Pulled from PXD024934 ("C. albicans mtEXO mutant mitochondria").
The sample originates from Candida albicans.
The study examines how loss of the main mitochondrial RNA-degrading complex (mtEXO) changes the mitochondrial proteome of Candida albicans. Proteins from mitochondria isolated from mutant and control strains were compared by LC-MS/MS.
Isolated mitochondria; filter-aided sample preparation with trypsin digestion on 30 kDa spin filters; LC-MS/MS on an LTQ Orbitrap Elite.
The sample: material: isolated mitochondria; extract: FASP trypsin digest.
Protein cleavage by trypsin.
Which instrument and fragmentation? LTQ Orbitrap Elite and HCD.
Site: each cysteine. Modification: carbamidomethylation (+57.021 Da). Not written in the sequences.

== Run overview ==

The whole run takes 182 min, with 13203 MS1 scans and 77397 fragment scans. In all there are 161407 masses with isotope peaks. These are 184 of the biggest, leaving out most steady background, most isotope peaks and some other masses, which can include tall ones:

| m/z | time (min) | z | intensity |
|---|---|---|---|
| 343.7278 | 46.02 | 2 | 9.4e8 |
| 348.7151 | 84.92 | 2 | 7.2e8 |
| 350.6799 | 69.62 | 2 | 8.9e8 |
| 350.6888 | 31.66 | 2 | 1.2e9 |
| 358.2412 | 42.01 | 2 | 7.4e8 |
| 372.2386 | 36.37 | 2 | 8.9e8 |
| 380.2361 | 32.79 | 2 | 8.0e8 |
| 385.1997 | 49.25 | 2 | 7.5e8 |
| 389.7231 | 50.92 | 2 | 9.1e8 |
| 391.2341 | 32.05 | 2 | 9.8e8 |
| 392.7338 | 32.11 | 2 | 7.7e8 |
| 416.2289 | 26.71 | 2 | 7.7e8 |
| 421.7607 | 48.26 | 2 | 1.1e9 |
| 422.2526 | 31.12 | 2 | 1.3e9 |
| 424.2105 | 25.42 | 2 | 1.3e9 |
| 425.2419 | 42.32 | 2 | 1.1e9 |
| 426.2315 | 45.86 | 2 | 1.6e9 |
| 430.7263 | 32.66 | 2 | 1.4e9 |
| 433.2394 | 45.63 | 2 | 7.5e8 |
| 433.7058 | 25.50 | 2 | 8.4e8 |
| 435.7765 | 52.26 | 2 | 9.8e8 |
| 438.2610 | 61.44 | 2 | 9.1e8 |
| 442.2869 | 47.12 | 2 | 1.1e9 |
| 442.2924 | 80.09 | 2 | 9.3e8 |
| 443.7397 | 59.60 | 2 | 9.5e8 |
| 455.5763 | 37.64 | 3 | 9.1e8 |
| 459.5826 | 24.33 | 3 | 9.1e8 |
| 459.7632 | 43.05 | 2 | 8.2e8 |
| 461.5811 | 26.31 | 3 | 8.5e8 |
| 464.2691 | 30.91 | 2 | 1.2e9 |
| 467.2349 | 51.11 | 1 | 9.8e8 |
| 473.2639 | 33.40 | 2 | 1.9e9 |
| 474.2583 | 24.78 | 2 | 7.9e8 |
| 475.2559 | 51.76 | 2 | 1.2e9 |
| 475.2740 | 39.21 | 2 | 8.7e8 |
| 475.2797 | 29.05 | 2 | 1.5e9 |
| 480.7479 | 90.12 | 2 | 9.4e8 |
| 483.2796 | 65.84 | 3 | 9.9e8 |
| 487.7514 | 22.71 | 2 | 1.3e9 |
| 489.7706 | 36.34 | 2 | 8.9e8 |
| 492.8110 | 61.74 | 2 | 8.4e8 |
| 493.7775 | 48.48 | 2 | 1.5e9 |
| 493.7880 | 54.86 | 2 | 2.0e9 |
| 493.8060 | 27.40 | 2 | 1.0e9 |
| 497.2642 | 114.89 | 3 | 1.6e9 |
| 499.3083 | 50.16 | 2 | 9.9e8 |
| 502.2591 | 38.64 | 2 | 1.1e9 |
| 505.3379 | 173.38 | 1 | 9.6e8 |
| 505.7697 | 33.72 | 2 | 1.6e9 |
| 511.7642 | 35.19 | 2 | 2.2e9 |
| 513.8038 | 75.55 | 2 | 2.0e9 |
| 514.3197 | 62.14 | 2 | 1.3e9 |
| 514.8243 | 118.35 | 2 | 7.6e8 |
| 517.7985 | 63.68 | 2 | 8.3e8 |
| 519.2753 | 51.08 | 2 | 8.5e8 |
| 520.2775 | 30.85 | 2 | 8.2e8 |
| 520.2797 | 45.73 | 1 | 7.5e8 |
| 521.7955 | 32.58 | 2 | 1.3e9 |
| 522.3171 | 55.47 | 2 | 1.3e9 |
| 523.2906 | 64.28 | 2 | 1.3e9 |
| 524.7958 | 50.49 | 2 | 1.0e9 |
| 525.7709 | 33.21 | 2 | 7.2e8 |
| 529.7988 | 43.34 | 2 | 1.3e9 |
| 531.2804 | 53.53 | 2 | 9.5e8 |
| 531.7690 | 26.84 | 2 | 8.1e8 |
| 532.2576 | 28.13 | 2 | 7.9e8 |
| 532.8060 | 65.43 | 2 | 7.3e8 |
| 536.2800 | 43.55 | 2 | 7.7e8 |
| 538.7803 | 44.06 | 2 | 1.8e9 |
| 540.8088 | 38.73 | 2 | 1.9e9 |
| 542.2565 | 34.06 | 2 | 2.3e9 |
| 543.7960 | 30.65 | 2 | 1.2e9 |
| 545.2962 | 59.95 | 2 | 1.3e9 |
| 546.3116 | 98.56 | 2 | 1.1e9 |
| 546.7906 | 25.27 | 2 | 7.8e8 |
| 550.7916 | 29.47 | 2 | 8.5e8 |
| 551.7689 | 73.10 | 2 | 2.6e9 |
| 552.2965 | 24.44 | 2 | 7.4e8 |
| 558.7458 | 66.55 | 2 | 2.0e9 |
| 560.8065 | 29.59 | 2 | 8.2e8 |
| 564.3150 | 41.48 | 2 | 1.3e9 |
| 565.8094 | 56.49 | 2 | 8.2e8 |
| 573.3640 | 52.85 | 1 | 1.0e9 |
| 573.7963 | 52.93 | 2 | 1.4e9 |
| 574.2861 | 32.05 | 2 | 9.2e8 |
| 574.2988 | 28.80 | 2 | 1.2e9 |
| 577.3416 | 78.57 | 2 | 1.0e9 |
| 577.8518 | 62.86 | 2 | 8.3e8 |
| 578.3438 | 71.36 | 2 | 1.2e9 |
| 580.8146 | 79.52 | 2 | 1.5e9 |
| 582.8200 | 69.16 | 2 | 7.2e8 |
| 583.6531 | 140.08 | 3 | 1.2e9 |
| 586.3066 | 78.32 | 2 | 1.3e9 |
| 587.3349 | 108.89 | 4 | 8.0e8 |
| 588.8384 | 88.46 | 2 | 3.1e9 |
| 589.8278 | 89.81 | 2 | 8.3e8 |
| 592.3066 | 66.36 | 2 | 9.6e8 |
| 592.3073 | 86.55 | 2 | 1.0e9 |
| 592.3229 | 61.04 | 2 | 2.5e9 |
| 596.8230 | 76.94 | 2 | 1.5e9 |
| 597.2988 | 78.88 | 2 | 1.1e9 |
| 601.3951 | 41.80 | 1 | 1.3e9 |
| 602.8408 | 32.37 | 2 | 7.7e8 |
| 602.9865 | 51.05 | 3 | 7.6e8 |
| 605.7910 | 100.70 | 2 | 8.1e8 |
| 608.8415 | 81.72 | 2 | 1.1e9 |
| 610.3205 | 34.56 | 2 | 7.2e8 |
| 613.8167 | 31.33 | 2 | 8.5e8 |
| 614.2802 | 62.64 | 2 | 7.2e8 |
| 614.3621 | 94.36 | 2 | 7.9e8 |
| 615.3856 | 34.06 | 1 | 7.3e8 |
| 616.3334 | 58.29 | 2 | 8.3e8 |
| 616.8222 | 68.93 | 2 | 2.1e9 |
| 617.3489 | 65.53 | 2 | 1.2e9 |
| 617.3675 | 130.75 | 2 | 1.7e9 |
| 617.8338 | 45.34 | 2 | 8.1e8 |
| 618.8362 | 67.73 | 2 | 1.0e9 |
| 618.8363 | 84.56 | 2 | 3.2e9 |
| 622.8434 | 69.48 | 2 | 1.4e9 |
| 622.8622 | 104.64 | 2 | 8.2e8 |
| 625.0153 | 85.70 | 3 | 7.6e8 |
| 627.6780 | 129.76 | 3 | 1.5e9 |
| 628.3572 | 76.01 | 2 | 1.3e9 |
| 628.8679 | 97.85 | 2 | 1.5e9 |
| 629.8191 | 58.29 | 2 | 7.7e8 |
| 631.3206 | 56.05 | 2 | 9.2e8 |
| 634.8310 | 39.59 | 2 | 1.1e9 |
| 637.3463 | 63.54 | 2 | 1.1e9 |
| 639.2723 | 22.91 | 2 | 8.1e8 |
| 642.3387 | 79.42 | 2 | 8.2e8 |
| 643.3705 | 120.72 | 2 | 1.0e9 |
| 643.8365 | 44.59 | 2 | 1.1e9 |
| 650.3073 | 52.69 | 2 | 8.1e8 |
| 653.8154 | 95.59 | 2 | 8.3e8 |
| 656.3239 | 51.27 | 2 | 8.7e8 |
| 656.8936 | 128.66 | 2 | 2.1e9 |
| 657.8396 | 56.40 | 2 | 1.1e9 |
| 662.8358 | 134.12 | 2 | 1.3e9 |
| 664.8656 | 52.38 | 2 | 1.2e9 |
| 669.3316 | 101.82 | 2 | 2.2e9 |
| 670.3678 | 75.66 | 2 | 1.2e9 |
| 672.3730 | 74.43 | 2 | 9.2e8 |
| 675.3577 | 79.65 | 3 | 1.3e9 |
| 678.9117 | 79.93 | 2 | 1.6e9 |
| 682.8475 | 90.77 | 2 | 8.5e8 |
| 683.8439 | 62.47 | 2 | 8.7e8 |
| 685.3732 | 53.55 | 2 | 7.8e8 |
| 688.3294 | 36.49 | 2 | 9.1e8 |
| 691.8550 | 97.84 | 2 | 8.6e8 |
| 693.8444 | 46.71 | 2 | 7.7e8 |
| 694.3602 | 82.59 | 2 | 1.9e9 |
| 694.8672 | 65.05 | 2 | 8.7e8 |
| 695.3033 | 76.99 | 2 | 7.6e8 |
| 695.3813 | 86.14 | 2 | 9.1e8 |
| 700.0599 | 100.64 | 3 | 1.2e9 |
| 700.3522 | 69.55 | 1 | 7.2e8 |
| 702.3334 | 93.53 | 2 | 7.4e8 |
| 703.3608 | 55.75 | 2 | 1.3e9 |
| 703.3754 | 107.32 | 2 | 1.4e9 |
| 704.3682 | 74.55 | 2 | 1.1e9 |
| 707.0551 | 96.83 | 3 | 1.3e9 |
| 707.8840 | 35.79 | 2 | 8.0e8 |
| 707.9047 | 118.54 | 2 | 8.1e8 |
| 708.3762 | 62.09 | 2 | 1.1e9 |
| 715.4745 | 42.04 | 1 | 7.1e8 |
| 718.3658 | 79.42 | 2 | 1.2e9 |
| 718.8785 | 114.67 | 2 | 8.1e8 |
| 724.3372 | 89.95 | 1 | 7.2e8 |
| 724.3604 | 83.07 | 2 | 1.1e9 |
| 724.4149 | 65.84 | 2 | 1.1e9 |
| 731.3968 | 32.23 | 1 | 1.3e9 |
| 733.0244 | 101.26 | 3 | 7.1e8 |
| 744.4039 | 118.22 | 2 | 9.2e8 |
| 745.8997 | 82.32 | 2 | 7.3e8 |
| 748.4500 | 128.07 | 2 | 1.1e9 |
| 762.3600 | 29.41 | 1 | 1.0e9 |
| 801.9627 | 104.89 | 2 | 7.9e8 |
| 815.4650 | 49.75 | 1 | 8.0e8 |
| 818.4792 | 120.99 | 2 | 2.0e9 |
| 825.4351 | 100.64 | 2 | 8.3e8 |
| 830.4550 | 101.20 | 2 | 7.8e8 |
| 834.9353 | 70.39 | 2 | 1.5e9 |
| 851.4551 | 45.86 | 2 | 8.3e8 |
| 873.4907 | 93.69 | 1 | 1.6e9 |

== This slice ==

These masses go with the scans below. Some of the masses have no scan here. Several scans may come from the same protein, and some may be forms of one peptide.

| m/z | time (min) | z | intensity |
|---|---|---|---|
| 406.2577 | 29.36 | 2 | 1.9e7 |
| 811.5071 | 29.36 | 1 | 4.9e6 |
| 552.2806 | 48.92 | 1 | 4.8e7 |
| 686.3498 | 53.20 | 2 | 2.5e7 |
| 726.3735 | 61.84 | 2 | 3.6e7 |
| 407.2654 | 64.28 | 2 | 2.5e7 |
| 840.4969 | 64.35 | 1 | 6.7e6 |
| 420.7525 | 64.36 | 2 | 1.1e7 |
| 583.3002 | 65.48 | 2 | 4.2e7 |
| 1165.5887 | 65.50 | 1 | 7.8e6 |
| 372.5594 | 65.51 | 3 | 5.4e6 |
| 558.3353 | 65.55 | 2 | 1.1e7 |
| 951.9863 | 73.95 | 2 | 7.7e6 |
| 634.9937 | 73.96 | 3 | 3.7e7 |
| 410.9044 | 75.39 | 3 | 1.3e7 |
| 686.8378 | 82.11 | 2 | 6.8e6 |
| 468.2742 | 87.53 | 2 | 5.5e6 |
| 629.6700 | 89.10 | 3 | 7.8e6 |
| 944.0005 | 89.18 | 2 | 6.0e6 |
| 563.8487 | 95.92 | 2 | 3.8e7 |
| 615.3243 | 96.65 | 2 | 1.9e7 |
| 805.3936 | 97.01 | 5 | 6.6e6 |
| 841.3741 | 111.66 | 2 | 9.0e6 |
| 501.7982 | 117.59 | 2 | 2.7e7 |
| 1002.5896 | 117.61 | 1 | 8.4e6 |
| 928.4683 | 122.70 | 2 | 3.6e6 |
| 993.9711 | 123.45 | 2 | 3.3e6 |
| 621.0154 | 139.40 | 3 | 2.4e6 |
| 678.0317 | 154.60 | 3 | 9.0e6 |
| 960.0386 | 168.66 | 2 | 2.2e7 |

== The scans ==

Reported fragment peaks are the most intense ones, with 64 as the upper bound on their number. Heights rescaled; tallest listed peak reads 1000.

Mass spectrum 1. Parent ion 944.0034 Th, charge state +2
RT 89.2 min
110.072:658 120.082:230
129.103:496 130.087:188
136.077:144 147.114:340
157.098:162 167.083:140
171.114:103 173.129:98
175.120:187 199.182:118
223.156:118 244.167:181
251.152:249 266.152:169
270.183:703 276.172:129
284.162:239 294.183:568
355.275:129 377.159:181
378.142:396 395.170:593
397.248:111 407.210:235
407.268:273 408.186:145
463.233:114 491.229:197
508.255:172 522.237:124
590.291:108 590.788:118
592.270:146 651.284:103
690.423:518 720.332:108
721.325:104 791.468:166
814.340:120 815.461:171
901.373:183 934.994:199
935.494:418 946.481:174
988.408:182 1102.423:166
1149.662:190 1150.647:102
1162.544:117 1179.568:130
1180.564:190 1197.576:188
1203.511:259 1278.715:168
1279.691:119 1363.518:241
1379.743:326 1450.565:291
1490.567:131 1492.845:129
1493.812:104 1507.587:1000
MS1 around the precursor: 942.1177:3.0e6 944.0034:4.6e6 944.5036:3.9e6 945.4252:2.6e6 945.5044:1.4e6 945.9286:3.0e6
Peak labels:
* 110.072 = imm H
* 120.082 = imm F
* 129.103 = y1-H2O
* 130.087 = y1-NH3
* 147.114 = y1
* 223.156 = HL-CO internal
* 251.152 = HL internal
* 266.152 = PSV-H2O internal
* 276.172 = y2-H2O
* 284.162 = PSV internal
* 294.183 = y2
* 377.159 = b3-H2O
* 378.142 = b3-NH3
* 395.170 = b3
* 397.248 = PSVI internal
* 407.268 = y3
* 491.229 = b4-NH3
* 508.255 = b4
* 590.291 = b11-H2O²⁺
* 590.788 = b11-NH3²⁺
* 592.270 = b5-NH3
* 690.423 = y6
* 720.332 = b6-H2O
* 721.325 = b6-NH3
* 791.468 = y7
* 815.461 = y15²⁺
* 934.994 = prec-H2O²⁺
* 935.494 = prec-NH3²⁺
* 1149.662 = y11
* 1179.568 = b11-H2O
* 1180.564 = b11-NH3
* 1197.576 = b11
* 1278.715 = y12
* 1379.743 = y13
* 1492.845 = y14
Best hit: QEHLTEGSTLTPSVIFK
Confidence in the match: confident, 99%
Protein: Uncharacterized protein (CAALFM_C105660CA, A0A1D8PDK7)

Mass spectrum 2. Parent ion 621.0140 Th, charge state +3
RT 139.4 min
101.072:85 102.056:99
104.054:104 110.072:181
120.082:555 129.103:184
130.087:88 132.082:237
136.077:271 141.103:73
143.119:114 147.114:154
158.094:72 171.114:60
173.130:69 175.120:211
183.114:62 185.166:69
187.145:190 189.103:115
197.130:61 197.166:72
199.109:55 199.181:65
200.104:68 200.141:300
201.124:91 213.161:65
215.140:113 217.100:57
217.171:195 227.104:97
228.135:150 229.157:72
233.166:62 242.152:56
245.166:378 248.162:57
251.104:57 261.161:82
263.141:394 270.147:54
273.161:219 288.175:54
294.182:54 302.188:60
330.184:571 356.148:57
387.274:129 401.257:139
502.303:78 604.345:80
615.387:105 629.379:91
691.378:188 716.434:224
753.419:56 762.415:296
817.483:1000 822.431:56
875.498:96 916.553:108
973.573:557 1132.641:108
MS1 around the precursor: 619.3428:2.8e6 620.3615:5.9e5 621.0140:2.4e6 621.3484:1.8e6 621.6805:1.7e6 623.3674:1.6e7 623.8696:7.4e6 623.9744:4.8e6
Peak labels:
* 101.072 = imm Q
* 158.094 = y1-NH3
* 175.120 = y1
* 200.141 = a2
* 228.135 = b2
* 604.345 = y5
* 691.378 = y6
* 762.415 = y7
* 875.498 = y8
Best hit: NILTGGSIDLIASSLQTR via the M+2 peak
Confidence in the match: probable, 90%
Protein: Uncharacterized protein (CAALFM_C105660CA, A0A1D8PDK7)

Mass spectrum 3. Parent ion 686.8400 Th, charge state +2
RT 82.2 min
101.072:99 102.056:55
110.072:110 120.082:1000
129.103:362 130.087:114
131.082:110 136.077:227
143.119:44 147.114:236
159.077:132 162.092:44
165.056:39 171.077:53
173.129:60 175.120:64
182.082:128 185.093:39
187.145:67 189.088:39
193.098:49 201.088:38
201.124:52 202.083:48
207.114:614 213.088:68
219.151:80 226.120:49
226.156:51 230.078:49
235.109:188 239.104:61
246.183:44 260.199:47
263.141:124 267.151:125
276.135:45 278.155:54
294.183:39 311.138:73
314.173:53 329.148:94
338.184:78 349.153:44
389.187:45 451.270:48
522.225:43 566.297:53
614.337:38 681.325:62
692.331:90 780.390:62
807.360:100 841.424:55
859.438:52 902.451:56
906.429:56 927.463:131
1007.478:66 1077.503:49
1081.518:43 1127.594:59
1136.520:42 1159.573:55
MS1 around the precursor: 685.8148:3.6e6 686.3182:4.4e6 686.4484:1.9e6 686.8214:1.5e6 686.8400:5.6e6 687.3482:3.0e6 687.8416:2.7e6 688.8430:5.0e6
Peak labels:
* 120.082 = imm F
* 129.103 = y1-H2O
* 130.087 = y1-NH3
* 131.082 = a2
* 147.114 = y1
* 159.077 = b2
* 294.183 = y2
* 329.148 = b4-H2O
* 349.153 = SNF internal
* 566.297 = y5
* 681.325 = y6
* 780.390 = y7
* 927.463 = y8
Best hit: SASTVFVDASNFK
Confidence in the match: probable, 90%
Protein: Uncharacterized protein (CAALFM_C105660CA, A0A1D8PDK7)

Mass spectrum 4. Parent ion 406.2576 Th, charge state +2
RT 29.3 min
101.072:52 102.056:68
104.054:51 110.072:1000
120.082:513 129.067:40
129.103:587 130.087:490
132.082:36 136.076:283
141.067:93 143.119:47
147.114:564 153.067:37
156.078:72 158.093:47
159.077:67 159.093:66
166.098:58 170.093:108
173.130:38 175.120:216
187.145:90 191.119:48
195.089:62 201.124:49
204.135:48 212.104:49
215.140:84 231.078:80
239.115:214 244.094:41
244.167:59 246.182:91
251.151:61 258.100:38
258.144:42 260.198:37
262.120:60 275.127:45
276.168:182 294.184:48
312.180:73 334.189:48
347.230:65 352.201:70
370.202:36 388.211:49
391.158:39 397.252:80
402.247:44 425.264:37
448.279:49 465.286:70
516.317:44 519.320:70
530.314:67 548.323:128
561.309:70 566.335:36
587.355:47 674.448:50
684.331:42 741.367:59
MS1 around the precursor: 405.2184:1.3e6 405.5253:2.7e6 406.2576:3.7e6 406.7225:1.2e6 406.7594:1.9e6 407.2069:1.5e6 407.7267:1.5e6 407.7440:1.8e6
Peak labels:
* 110.072 = imm H
* 129.103 = y1-H2O
* 130.087 = y1-NH3
* 147.114 = y1
* 173.130 = TV-CO internal
* 187.145 = TI-CO internal
* 201.124 = TV internal
* 215.140 = TI internal
* 239.115 = b2
* 246.182 = y2
* 334.189 = b3-H2O
* 347.230 = y3
* 352.201 = b3
* 397.252 = prec-H2O²⁺
* 465.286 = b4
* 548.323 = b5-H2O
* 566.335 = b5
* 674.448 = y6
Best hit: HTILTVK
Confidence in the match: confident, 99%
Protein: Uncharacterized protein (CAALFM_C105660CA, A0A1D8PDK7)

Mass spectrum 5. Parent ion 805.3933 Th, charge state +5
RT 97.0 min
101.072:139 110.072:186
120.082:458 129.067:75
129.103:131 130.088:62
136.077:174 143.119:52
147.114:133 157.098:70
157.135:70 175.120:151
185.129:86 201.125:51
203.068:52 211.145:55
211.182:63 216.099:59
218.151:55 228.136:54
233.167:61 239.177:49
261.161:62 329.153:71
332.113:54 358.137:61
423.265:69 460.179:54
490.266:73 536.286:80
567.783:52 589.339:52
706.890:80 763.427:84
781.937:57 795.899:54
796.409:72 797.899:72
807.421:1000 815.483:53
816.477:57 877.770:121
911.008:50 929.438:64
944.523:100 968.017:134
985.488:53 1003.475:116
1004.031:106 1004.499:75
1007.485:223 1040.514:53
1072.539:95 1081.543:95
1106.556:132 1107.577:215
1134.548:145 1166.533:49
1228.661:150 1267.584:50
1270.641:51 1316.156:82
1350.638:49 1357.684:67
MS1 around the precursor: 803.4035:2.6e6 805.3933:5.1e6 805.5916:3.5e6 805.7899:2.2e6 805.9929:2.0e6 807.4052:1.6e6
Peak labels:
* 101.072 = imm Q
* 110.072 = imm H
* 120.082 = imm F
* 136.077 = imm Y
* 175.120 = y1
* 490.266 = y4
* 589.339 = y5
* 877.770 = y23³⁺
* 1072.539 = y29³⁺
* 1228.661 = y11
* 1316.156 = y23²⁺
Best hit: FNDSSQQPSSSLIPHHQMNISSYAHPTVDQVVLSDR via the M+1 peak
Confidence in the match: possible, 55%
Protein: Uncharacterized protein (CAALFM_C105660CA, A0A1D8PDK7), if the peptide is right

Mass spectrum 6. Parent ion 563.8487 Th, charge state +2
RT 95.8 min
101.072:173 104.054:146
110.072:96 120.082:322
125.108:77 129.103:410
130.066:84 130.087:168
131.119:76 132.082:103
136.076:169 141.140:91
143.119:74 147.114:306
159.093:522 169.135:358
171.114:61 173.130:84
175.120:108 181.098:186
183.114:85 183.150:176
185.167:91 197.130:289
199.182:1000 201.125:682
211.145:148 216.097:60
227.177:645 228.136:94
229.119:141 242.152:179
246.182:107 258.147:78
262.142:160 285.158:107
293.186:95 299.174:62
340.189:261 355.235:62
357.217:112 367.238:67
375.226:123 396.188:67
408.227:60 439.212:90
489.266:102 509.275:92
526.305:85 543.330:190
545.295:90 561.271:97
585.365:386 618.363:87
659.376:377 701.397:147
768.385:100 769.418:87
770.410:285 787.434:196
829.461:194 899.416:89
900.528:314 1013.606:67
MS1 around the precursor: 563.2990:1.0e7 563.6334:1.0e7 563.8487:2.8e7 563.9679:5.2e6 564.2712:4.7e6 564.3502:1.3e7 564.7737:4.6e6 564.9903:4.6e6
Peak labels:
* 101.072 = imm Q
* 129.103 = y1-H2O
* 130.087 = y1-NH3
* 147.114 = y1
* 199.182 = a2
* 227.177 = b2
* 262.142 = y2
* 285.158 = GLN internal
* 299.174 = IQG internal
* 355.235 = LIQ internal
* 357.217 = y3-H2O
* 375.226 = y3
* 489.266 = y4
* 659.376 = y6
* 769.418 = y7-H2O
* 770.410 = y7-NH3
* 787.434 = y7
* 900.528 = y8
* 1013.606 = y9
Best hit: LLIQGLNIDK
Confidence in the match: confident, 99%
Protein: Uncharacterized protein (CAALFM_C105660CA, A0A1D8PDK7)

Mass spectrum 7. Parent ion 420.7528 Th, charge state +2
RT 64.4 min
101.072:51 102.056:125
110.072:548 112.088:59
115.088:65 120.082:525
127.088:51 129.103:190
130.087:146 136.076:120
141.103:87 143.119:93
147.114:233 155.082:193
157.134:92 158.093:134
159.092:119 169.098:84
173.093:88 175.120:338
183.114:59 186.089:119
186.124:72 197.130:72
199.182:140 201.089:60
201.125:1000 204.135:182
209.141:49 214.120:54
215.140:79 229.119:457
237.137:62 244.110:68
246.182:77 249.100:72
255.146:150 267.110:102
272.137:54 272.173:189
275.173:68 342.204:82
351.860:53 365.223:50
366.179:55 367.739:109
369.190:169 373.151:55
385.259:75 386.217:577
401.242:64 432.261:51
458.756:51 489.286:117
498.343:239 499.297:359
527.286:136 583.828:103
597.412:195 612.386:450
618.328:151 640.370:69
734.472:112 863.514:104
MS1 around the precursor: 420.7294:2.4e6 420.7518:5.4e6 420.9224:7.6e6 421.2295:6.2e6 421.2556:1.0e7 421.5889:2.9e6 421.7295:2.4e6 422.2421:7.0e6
Peak labels:
* 112.088 = imm R-NH3
* 158.093 = y1-NH3
* 175.120 = y1
* 201.125 = a2
* 229.119 = b2
* 272.137 = y2-NH3
* 342.204 = b3
* 369.190 = y3-NH3
* 386.217 = y3
* 499.297 = y4
* 612.386 = y5
Best hit: DLLLPNR
Confidence in the match: probable, 90%
Protein: Uncharacterized protein (CAALFM_C105660CA, A0A1D8PDK7)

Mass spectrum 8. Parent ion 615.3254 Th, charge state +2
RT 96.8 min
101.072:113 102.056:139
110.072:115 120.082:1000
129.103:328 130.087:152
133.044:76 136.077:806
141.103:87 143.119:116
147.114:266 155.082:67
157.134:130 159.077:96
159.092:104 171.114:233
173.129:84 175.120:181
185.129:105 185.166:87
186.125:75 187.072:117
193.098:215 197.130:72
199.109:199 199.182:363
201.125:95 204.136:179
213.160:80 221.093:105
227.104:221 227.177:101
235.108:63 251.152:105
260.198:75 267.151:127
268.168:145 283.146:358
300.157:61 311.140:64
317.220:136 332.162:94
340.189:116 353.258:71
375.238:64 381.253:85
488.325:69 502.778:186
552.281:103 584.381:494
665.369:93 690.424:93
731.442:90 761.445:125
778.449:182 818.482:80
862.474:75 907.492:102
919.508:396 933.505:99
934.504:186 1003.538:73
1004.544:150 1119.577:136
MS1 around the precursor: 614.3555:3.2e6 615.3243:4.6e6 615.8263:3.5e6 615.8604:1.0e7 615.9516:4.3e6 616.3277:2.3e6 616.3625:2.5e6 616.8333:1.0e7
Peak labels:
* 120.082 = imm F
* 133.044 = imm C(cam)
* 136.077 = imm Y
* 175.120 = y1
* 283.146 = a2
* 311.140 = b2
* 375.238 = y3
* 488.325 = y4
* 584.381 = y5-NH3
* 761.445 = y6
* 862.474 = y7
* 919.508 = y8
Best hit: FYGTCLLISR
Confidence in the match: confident, 99%
Protein: Uncharacterized protein (CAALFM_C105660CA, A0A1D8PDK7)

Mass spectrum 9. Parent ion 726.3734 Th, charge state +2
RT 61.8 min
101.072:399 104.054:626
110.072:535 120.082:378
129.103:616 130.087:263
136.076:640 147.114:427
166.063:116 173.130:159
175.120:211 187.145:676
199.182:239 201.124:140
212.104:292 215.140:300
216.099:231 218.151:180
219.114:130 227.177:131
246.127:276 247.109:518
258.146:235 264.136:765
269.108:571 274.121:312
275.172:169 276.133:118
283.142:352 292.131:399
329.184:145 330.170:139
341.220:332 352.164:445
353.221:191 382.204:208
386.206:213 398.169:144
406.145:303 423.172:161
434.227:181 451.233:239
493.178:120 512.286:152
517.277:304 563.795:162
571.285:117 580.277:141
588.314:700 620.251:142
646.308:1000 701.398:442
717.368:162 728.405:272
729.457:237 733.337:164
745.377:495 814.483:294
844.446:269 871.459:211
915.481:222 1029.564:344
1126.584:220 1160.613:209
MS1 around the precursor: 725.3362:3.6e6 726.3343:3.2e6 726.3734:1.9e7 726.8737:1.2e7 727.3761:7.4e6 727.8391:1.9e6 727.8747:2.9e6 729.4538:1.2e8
Peak labels:
* 101.072 = a1
* 104.054 = imm M
* 129.103 = y1-H2O
* 130.087 = y1-NH3
* 136.076 = imm Y
* 147.114 = y1
* 199.182 = LI-CO internal
* 216.099 = SQ internal
* 227.177 = LI internal
* 258.146 = y2-NH3
* 264.136 = a2
* 274.121 = b2-H2O
* 275.172 = y2
* 292.131 = b2
* 329.184 = SQL internal
* 386.206 = y3-NH3
* 406.145 = b3-NH3
* 423.172 = b3
* 493.178 = b4-NH3
* 517.277 = y4
* 571.285 = y5-NH3
* 588.314 = y5
* 620.251 = b5-H2O
* 701.398 = y6
* 717.368 = prec-H2O²⁺
* 733.337 = b6-H2O
* 814.483 = y7
* 1160.613 = y10
Best hit: QYMSQLIANQQK
Confidence in the match: confident, 99%
Protein: Uncharacterized protein (CAALFM_C105660CA, A0A1D8PDK7)

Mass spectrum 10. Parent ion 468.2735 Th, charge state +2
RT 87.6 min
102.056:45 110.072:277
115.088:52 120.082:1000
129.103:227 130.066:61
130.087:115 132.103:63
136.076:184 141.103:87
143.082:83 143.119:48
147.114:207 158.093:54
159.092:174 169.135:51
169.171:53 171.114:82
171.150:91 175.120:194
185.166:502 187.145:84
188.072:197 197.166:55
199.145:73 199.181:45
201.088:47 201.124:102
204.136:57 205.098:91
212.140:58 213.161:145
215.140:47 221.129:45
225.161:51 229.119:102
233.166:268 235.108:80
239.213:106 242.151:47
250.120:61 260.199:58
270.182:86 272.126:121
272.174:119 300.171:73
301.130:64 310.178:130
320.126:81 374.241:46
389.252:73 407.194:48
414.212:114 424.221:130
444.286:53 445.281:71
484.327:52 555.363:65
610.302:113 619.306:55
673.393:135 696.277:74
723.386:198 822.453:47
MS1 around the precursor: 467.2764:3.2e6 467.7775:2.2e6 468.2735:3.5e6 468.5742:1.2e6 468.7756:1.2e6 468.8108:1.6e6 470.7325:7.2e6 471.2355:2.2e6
Peak labels:
* 129.103 = y1-H2O
* 130.087 = y1-NH3
* 136.076 = imm Y
* 147.114 = y1
* 159.092 = imm W
* 185.166 = a2
* 213.161 = b2
* 310.178 = y2
* 407.194 = y3-NH3
* 424.221 = y3
* 610.302 = y4
* 723.386 = y5
* 822.453 = y6
Best hit: LVLWNYK
Confidence in the match: confident, 99%
Protein: Uncharacterized protein (CAALFM_C105660CA, A0A1D8PDK7)

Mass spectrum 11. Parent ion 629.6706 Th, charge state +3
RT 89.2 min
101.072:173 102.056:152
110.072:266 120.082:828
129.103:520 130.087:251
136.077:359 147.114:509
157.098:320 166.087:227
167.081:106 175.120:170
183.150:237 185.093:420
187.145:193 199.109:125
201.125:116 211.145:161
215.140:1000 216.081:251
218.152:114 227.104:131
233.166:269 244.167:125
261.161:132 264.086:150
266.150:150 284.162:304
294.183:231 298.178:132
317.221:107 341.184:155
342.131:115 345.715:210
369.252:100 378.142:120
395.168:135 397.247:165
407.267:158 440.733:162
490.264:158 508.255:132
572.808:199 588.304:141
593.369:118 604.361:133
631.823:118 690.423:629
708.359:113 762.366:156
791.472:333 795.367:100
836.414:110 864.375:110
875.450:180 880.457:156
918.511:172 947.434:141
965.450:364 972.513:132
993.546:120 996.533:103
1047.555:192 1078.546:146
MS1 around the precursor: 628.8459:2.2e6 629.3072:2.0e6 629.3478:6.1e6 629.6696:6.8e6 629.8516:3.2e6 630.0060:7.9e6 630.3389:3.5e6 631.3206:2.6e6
The same neutral mass as scan 1, in a different charge state and at about the same time. Recurring here: scan 1's b3, b4, y1, y2, y3, y6 and y7.
Peak labels:
* 101.072 = a1
* 102.056 = imm E
* 110.072 = imm H
* 120.082 = imm F
* 129.103 = y1-H2O
* 130.087 = y1-NH3
* 147.114 = y1
* 266.150 = PSV-H2O internal
* 284.162 = PSV internal
* 294.183 = y2
* 345.715 = y6²⁺
* 378.142 = b3-NH3
* 395.168 = b3
* 397.247 = PSVI internal
* 407.267 = y3
* 508.255 = b4
* 593.369 = y5
* 690.423 = y6
* 791.472 = y7
* 795.367 = b7
Best hit: QEHLTEGSTLTPSVIFK
Confidence in the match: confident, 99%
Protein: Uncharacterized protein (CAALFM_C105660CA, A0A1D8PDK7)

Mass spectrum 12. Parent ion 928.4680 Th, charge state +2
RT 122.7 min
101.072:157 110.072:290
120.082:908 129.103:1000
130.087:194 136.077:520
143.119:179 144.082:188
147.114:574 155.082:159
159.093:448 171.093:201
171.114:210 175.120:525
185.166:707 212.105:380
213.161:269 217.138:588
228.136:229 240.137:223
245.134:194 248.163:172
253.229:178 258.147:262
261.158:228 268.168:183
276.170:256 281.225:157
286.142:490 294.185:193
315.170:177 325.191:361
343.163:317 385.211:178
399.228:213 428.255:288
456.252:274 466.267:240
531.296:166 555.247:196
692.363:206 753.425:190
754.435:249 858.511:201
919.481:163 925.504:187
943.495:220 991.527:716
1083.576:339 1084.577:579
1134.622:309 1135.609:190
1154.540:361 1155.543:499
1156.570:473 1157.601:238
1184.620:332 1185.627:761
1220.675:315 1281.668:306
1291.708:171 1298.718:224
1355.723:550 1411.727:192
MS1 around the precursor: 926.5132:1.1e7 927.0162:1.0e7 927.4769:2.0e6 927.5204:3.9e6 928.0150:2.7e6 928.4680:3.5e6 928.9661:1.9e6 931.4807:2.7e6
Peak labels:
* 101.072 = imm Q
* 120.082 = imm F
* 175.120 = y1
* 531.296 = y4
* 858.511 = y7
* 1220.675 = y10
* 1291.708 = y11
Best hit: SSFNEASQFLTIDQIR
Confidence in the match: probable, 90%
Protein: Uncharacterized protein (CAALFM_C105660CA, A0A1D8PDK7)

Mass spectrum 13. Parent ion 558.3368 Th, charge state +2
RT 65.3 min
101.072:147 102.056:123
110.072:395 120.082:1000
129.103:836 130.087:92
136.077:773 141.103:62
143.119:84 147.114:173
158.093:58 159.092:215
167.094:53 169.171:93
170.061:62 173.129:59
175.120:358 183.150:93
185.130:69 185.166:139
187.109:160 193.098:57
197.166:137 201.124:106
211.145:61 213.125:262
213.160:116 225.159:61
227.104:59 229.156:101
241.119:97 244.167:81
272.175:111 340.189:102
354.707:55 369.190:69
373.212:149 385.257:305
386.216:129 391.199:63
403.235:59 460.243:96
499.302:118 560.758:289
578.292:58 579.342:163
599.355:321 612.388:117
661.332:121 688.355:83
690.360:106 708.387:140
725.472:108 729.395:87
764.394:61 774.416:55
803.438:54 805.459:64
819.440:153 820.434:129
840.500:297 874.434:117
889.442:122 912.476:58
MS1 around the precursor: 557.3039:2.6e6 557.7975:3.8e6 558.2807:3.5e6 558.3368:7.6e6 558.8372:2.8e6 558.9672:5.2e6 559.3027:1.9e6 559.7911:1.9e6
Against scan 7, the neutral mass is about 275.17 Da heavier. The peaks in common include that scan's y1, y3, y4 and y5.
Peak labels:
* 120.082 = imm F
* 158.093 = y1-NH3
* 175.120 = y1
* 369.190 = y3-NH3
* 386.216 = y3
* 391.199 = b3
* 499.302 = y4
* 599.355 = b5-H2O
* 612.388 = y5
* 725.472 = y6
* 840.500 = y7
Best hit: FKDLLLPNR
Confidence in the match: confident, 98%
Protein: Uncharacterized protein (CAALFM_C105660CA, A0A1D8PDK7)

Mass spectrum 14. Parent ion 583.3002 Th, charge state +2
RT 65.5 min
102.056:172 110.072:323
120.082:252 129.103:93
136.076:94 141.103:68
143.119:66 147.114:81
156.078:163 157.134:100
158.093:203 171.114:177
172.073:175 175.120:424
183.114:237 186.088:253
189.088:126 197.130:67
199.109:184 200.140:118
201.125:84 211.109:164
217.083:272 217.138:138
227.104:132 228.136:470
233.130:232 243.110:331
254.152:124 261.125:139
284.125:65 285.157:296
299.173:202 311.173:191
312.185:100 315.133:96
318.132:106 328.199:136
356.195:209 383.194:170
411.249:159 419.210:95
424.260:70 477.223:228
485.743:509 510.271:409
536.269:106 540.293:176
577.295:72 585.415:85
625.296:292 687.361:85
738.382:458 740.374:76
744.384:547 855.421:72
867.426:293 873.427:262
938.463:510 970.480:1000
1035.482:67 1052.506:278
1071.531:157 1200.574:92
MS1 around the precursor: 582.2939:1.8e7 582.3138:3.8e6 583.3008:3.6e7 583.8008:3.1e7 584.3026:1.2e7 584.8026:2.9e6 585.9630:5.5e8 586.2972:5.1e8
Peak labels:
* 102.056 = imm E
* 120.082 = imm F
* 158.093 = y1-NH3
* 175.120 = y1
* 200.140 = a2
* 211.109 = b2-NH3
* 228.136 = b2
* 299.173 = b3
* 315.133 = NAE internal
* 510.271 = y4
* 625.296 = y5
* 738.382 = y6
* 867.426 = y7
* 938.463 = y8
* 1035.482 = y9-NH3
* 1052.506 = y9
Best hit: INAELDTFSR
Confidence in the match: confident, 99%
Protein: Uncharacterized protein (CAALFM_C105660CA, A0A1D8PDK7)

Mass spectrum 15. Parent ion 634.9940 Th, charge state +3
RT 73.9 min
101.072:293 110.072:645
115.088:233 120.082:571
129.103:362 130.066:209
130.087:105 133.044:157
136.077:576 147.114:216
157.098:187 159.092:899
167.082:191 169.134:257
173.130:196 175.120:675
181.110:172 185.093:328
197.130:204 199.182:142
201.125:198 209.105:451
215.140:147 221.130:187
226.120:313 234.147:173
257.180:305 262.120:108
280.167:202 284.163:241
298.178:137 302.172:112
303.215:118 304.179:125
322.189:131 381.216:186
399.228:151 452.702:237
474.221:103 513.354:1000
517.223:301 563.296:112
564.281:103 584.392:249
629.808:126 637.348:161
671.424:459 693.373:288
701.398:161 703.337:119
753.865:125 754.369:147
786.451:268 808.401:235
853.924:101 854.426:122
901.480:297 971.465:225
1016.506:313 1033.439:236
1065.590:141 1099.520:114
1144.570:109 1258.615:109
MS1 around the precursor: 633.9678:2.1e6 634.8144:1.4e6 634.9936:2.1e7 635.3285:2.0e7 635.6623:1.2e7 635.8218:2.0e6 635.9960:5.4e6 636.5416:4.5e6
Peak labels:
* 101.072 = imm Q
* 120.082 = imm F
* 169.134 = a2
* 175.120 = y1
* 197.130 = b2
* 257.180 = y4²⁺
* 280.167 = PSL-H2O internal
* 284.163 = b3
* 298.178 = PSL internal
* 302.172 = SLT internal
* 303.215 = y2
* 399.228 = PSLT internal
* 513.354 = y4
* 584.392 = y5
* 629.808 = y11²⁺
* 671.424 = y6
* 703.337 = y12²⁺
* 753.865 = y13²⁺
* 754.369 = y13²⁺ 13C
* 786.451 = y7
* 853.924 = y15²⁺
* 854.426 = y15²⁺ 13C
* 901.480 = y8
* 1016.506 = y9
* 1099.520 = b10-H2O
* 1144.570 = y10
* 1258.615 = y11
Best hit: VPSLTFNQDDDSAPLKR
Confidence in the match: confident, 99%
Protein: Uncharacterized protein (CAALFM_C105660CA, A0A1D8PDK7)

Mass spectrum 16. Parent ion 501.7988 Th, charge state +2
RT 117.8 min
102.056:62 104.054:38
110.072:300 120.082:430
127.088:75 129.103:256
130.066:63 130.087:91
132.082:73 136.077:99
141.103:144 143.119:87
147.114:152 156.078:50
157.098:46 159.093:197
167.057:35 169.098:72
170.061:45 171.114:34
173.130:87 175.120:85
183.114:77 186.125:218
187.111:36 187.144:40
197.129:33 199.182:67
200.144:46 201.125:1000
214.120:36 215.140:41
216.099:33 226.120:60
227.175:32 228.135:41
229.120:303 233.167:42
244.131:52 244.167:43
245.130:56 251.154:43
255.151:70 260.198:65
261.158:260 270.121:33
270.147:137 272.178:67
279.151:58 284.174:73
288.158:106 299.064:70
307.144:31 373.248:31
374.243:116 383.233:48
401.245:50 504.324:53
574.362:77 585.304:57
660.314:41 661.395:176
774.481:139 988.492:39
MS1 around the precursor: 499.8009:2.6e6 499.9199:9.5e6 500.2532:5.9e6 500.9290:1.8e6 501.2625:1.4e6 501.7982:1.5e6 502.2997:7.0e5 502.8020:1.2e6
Peak labels:
* 129.103 = y1-H2O
* 130.087 = y1-NH3
* 147.114 = y1
* 201.125 = a2
* 229.120 = b2
* 244.131 = y2-NH3
* 244.167 = y4²⁺
* 261.158 = y2
* 270.147 = LSS-H2O internal
* 288.158 = LSS internal
* 374.243 = y3
* 401.245 = LLSS internal
* 574.362 = y5
* 661.395 = y6
* 774.481 = y7
Best hit: DLLSSIINK
Confidence in the match: confident, 99%
Protein: Uncharacterized protein (CAALFM_C105660CA, A0A1D8PDK7)

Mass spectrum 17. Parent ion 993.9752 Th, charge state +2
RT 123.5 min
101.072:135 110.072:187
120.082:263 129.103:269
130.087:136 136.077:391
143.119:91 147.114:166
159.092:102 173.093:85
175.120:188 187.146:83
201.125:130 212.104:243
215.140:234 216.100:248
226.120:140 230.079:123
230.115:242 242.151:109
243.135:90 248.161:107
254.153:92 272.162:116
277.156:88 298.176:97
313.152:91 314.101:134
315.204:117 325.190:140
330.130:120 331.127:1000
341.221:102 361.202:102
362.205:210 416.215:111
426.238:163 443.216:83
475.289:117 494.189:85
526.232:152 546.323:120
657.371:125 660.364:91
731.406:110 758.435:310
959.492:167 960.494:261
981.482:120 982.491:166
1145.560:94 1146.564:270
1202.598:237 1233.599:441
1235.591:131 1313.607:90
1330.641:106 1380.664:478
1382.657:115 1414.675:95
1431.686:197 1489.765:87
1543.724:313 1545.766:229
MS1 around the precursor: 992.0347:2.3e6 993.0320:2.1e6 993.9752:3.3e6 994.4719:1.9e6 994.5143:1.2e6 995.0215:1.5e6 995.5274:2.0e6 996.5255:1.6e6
Peak labels:
* 120.082 = imm F
* 136.077 = imm Y
* 159.092 = imm W
* 175.120 = y1
* 216.100 = b2
* 230.079 = ND internal
* 277.156 = IY internal
* 314.101 = b3-NH3
* 331.127 = b3
* 341.221 = INI internal
* 361.202 = y2
* 758.435 = y6
* 960.494 = y8
* 1146.564 = y10
* 1233.599 = y11
* 1380.664 = y12
* 1543.724 = y13
Best hit: TNDIYFSGESDGINIWR
Confidence in the match: probable, 90%
Protein: Uncharacterized protein (CAALFM_C105660CA, A0A1D8PDK7)
Further peaks fit a co-eluting peptide: ATGLTLTQGWNNANALNTK [z=2] - y1 147.114, b2 173.093, b3 230.115, y2 248.161, y3 362.205, y4 475.289, y7 731.406, y9 959.492, y11 1202.598

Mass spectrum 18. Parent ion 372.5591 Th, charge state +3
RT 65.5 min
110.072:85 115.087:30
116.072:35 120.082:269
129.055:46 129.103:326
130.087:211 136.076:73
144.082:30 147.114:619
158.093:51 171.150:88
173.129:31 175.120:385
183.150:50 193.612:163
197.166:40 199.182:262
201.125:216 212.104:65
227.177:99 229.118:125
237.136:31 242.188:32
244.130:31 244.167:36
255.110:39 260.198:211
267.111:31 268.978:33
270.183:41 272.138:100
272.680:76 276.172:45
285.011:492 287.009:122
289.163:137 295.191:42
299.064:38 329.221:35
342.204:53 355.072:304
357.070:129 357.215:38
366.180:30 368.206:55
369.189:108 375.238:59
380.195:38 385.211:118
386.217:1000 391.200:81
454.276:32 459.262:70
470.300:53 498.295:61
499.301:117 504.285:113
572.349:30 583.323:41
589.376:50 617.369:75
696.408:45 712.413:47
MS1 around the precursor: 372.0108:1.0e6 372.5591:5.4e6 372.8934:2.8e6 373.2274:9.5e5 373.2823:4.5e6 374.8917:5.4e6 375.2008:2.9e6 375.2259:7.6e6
Same neutral mass as scan 13, in a different charge state and at about the same time. Shared peaks include scan 13's b3, y1, y3 and y4.
Peak labels:
* 120.082 = imm F
* 158.093 = y1-NH3
* 175.120 = y1
* 193.612 = y3²⁺
* 244.130 = b4-NH3²⁺
* 272.138 = y2-NH3
* 276.172 = b2
* 289.163 = y2
* 342.204 = DLL internal
* 357.215 = b6-NH3²⁺
* 368.206 = y3-H2O
* 369.189 = y3-NH3
* 386.217 = y3
* 391.200 = b3
* 470.300 = KDLL internal
* 499.301 = y4
* 504.285 = b4
* 589.376 = a5
* 617.369 = b5
Best hit: FKDLLLPNR
Confidence in the match: confident, 99%
Protein: Uncharacterized protein (CAALFM_C105660CA, A0A1D8PDK7)

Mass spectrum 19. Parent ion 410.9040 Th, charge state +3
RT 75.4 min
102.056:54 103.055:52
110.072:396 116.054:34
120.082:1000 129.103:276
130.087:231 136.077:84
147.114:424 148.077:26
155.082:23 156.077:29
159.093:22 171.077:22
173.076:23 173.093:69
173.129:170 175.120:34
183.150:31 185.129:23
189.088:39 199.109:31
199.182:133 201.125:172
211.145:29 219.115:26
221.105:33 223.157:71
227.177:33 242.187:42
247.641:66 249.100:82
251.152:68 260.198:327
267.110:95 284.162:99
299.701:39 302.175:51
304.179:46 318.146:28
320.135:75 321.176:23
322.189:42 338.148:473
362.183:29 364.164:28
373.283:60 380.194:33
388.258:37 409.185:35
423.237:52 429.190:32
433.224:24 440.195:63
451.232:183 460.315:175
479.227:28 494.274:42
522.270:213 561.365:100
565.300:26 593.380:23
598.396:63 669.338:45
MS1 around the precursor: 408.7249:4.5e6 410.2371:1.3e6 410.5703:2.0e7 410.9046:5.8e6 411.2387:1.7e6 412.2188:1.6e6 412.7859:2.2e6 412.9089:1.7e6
Peak labels:
* 102.056 = imm E
* 110.072 = imm H
* 120.082 = imm F
* 129.103 = y1-H2O
* 130.087 = y1-NH3
* 147.114 = y1
* 171.077 = TS-H2O internal
* 173.093 = a2
* 173.129 = SI-CO internal
* 185.129 = IA internal
* 189.088 = TS internal
* 199.182 = II-CO internal
* 201.125 = SI internal
* 219.115 = AF internal
* 223.157 = HI-CO internal
* 227.177 = II internal
* 242.187 = y2-H2O
* 249.100 = EH-H2O internal
* 251.152 = HI internal
* 260.198 = y2
* 267.110 = EH internal
* 284.162 = TSI-H2O internal
* 302.175 = TSI internal
* 320.135 = b3-H2O
* 322.189 = HIA internal
* 338.148 = b3
* 362.183 = EHI-H2O internal
* 373.283 = y3
* 380.194 = EHI internal
* 423.237 = a4
* 433.224 = b4-H2O
* 451.232 = b4
* 460.315 = y4
* 494.274 = a5
* 522.270 = b5
* 561.365 = y5
* 669.338 = b6
Best hit: AEHIAFTSIIK via the M+1 peak
Confidence in the match: confident, 99%
Protein: Uncharacterized protein (CAALFM_C105660CA, A0A1D8PDK7)

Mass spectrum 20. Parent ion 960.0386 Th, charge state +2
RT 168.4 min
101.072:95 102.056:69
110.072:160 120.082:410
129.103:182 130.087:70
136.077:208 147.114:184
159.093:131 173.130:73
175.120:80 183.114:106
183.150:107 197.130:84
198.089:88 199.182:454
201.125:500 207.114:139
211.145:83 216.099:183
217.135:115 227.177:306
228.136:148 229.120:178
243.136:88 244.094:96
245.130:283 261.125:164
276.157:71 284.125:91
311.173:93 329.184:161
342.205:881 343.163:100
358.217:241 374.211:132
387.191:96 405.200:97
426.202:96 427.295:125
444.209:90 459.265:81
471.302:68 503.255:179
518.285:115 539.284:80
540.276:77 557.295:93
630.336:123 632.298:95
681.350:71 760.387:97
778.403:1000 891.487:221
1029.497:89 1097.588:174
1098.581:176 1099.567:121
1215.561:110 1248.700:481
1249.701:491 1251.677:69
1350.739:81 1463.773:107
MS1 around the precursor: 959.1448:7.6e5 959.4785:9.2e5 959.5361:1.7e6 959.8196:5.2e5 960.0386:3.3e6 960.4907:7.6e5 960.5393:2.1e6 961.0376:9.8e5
Peak labels:
* 102.056 = imm E
* 120.082 = imm F
* 129.103 = y1-H2O
* 130.087 = y1-NH3
* 136.077 = imm Y
* 147.114 = y1
* 183.150 = LP-CO internal
* 198.089 = NT-H2O internal
* 199.182 = a2
* 201.125 = LD-CO internal
* 211.145 = LP internal
* 216.099 = NT internal
* 217.135 = PF-CO internal
* 227.177 = b2
* 228.136 = IN internal
* 229.120 = LD internal
* 243.136 = LE internal
* 245.130 = PF internal
* 261.125 = PY internal
* 276.157 = y2
* 311.173 = INT-H2O internal
* 329.184 = INT internal
* 342.205 = b3
* 343.163 = DIN internal
* 358.217 = PFI internal
* 374.211 = LPY internal
* 387.191 = y3-H2O
* 405.200 = y3
* 444.209 = DINT internal
* 459.265 = TPFI internal
* 471.302 = PFIL internal
* 503.255 = PYLE internal
* 518.285 = y4
* 632.298 = PYLEE internal
* 681.350 = y5
* 760.387 = y6-H2O
* 778.403 = y6
* 891.487 = y7
* 1248.700 = y10
* 1249.701 = y10 13C
Best hit: LLDINTPFILPYLEEK via the M+1 peak
Confidence in the match: confident, 99%
Protein: Uncharacterized protein (CAALFM_C105660CA, A0A1D8PDK7)

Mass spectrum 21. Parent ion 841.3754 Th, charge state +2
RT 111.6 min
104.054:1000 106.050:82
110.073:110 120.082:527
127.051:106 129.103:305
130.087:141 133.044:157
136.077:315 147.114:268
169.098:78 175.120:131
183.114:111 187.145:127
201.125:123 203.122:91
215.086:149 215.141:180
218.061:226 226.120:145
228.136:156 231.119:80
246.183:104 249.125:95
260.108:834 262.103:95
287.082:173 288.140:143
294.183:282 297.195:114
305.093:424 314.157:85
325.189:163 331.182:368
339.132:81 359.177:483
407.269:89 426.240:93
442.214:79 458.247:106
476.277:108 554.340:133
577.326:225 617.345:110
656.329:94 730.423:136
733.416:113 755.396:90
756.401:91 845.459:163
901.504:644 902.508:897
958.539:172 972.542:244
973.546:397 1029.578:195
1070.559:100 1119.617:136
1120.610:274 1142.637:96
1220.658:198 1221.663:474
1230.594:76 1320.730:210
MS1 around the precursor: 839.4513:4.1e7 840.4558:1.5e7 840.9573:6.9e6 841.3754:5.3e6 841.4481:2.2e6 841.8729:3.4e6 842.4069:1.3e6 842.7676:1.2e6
Peak labels:
* 120.082 = imm F
* 129.103 = y1-H2O
* 130.087 = y1-NH3
* 133.044 = a1
* 147.114 = y1
* 218.061 = b2
* 287.082 = b3-H2O
* 294.183 = y2
* 305.093 = b3
* 407.269 = y3
* 554.340 = y4
* 1070.559 = y9
* 1230.594 = y10
Best hit: CGSFCSTNDVFIFK
Confidence in the match: confident, 99%
Protein: Uncharacterized protein (CAALFM_C105660CA, A0A1D8PDK7)

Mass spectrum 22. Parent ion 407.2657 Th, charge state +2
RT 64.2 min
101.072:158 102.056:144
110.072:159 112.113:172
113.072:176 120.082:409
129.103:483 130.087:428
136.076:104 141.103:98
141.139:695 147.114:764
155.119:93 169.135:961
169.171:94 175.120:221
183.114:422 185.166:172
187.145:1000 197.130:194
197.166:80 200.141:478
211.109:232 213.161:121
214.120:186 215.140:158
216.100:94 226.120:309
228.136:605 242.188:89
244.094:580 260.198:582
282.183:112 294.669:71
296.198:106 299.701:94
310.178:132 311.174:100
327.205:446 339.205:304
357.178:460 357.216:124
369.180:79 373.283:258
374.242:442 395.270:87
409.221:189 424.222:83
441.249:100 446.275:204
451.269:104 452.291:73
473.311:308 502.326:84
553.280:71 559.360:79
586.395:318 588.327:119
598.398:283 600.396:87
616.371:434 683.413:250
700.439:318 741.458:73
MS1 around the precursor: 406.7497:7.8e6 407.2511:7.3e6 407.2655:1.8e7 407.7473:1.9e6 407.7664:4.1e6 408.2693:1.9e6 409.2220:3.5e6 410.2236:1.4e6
Peak labels:
* 129.103 = y1-H2O
* 130.087 = y1-NH3
* 147.114 = y1
* 200.141 = a2
* 211.109 = b2-NH3
* 228.136 = b2
* 242.188 = y2-H2O
* 260.198 = y2
* 327.205 = NLV internal
* 357.216 = y3-NH3
* 374.242 = y3
* 441.249 = NLVN internal
* 473.311 = y4
* 586.395 = y5
* 683.413 = y6-NH3
* 700.439 = y6
Best hit: LNLVNIK
Confidence in the match: likely, 80%
Competing matches: LNIVNLK (unlikely, 20%)
Protein: Uncharacterized protein (CAALFM_C105660CA, A0A1D8PDK7)

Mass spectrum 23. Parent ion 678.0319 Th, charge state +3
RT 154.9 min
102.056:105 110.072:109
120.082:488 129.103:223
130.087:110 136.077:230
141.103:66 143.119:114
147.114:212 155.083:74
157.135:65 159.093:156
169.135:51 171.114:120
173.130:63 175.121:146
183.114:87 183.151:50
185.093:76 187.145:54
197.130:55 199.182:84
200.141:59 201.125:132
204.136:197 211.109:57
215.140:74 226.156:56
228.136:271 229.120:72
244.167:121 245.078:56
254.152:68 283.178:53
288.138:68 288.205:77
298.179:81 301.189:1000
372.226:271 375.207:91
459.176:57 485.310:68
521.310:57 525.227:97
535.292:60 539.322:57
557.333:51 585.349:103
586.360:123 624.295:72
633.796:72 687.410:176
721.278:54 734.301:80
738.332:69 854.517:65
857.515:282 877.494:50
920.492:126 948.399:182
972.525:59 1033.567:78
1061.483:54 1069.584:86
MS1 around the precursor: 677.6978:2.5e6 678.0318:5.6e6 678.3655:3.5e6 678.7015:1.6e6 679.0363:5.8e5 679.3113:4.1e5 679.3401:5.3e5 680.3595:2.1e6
Peak labels:
* 102.056 = imm E
* 120.082 = imm F
* 129.103 = y1-H2O
* 130.087 = y1-NH3
* 143.119 = IG-CO internal
* 147.114 = y1
* 155.083 = PG internal
* 171.114 = IG internal
* 187.145 = LT-CO internal
* 197.130 = LT-H2O internal
* 200.141 = a2
* 201.125 = EV-CO internal
* 204.136 = y2
* 211.109 = b2-NH3
* 215.140 = LT internal
* 228.136 = b2
* 229.120 = EV internal
* 245.078 = DE internal
* 283.178 = y3-H2O
* 301.189 = y3
* 372.226 = y4
* 375.207 = b3
* 459.176 = DDEV internal
* 485.310 = y5
* 586.360 = y6
* 687.410 = y7
* 734.301 = b6
* 857.515 = y9
* 948.399 = b8
* 1061.483 = b9
Best hit: INFDDEVDLIGLTTLAPGK via the M+1 peak
Confidence in the match: probable, 90%
Protein: Aconitate hydratase, mitochondrial (ACO1, P82611)

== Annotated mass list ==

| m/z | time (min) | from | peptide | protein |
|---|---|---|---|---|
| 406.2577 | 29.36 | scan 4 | HTILTVK | Uncharacterized protein (A0A1D8PDK7) |
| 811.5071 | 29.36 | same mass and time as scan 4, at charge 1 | HTILTVK | Uncharacterized protein (A0A1D8PDK7) |
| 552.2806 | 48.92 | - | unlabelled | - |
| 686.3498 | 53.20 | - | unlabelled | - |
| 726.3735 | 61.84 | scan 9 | QYMSQLIANQQK | Uncharacterized protein (A0A1D8PDK7) |
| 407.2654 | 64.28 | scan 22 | LNLVNIK (I or L uncertain) | Uncharacterized protein (A0A1D8PDK7) |
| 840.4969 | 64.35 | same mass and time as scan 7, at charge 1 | DLLLPNR | Uncharacterized protein (A0A1D8PDK7) |
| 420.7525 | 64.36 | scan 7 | DLLLPNR | Uncharacterized protein (A0A1D8PDK7) |
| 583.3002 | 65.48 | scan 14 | INAELDTFSR | Uncharacterized protein (A0A1D8PDK7) |
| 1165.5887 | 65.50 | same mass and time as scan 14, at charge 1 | INAELDTFSR | Uncharacterized protein (A0A1D8PDK7) |
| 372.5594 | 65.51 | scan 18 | FKDLLLPNR | Uncharacterized protein (A0A1D8PDK7) |
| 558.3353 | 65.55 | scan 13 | FKDLLLPNR | Uncharacterized protein (A0A1D8PDK7) |
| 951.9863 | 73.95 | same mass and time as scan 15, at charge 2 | VPSLTFNQDDDSAPLKR | Uncharacterized protein (A0A1D8PDK7) |
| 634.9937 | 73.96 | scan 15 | VPSLTFNQDDDSAPLKR | Uncharacterized protein (A0A1D8PDK7) |
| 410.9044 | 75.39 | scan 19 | AEHIAFTSIIK via the M+1 peak | Uncharacterized protein (A0A1D8PDK7) |
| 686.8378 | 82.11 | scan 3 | SASTVFVDASNFK | Uncharacterized protein (A0A1D8PDK7) |
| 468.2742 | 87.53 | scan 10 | LVLWNYK | Uncharacterized protein (A0A1D8PDK7) |
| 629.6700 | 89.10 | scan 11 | QEHLTEGSTLTPSVIFK | Uncharacterized protein (A0A1D8PDK7) |
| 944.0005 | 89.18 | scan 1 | QEHLTEGSTLTPSVIFK | Uncharacterized protein (A0A1D8PDK7) |
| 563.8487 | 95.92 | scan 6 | LLIQGLNIDK | Uncharacterized protein (A0A1D8PDK7) |
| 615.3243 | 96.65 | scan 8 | FYGTCLLISR | Uncharacterized protein (A0A1D8PDK7) |
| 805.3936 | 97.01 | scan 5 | FNDSSQQPSSSLIPHHQMNISSYAHPTVDQVVLSDR via the M+1 peak (uncertain) | Uncharacterized protein (A0A1D8PDK7), if the peptide is right |
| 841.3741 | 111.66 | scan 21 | CGSFCSTNDVFIFK | Uncharacterized protein (A0A1D8PDK7) |
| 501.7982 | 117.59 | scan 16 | DLLSSIINK | Uncharacterized protein (A0A1D8PDK7) |
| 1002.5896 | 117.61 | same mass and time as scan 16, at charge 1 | DLLSSIINK | Uncharacterized protein (A0A1D8PDK7) |
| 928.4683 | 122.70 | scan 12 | SSFNEASQFLTIDQIR | Uncharacterized protein (A0A1D8PDK7) |
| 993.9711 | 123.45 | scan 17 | TNDIYFSGESDGINIWR | Uncharacterized protein (A0A1D8PDK7) |
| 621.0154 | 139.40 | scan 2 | NILTGGSIDLIASSLQTR via the M+2 peak | Uncharacterized protein (A0A1D8PDK7) |
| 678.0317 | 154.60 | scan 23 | INFDDEVDLIGLTTLAPGK via the M+1 peak | ACO1 |
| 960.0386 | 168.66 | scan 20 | LLDINTPFILPYLEEK via the M+1 peak | Uncharacterized protein (A0A1D8PDK7) |

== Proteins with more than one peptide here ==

- Scans 1, 2, 3, 4, 6, 7, 8, 9, 10, 11, 12, 13, 14, 15, 16, 17, 18, 19, 20, 21 and 22: 19 peptides of Uncharacterized protein (CAALFM_C105660CA, A0A1D8PDK7). These scans cover residues 176-182, 186-208, 272-288, 374-403, 462-468, 478-487, 490-501, 714-723, 758-767, 814-824, 870-878, 886-926, 1001-1017 and 1095-1110 of its 1426 residues. Scan 5 may belong here too.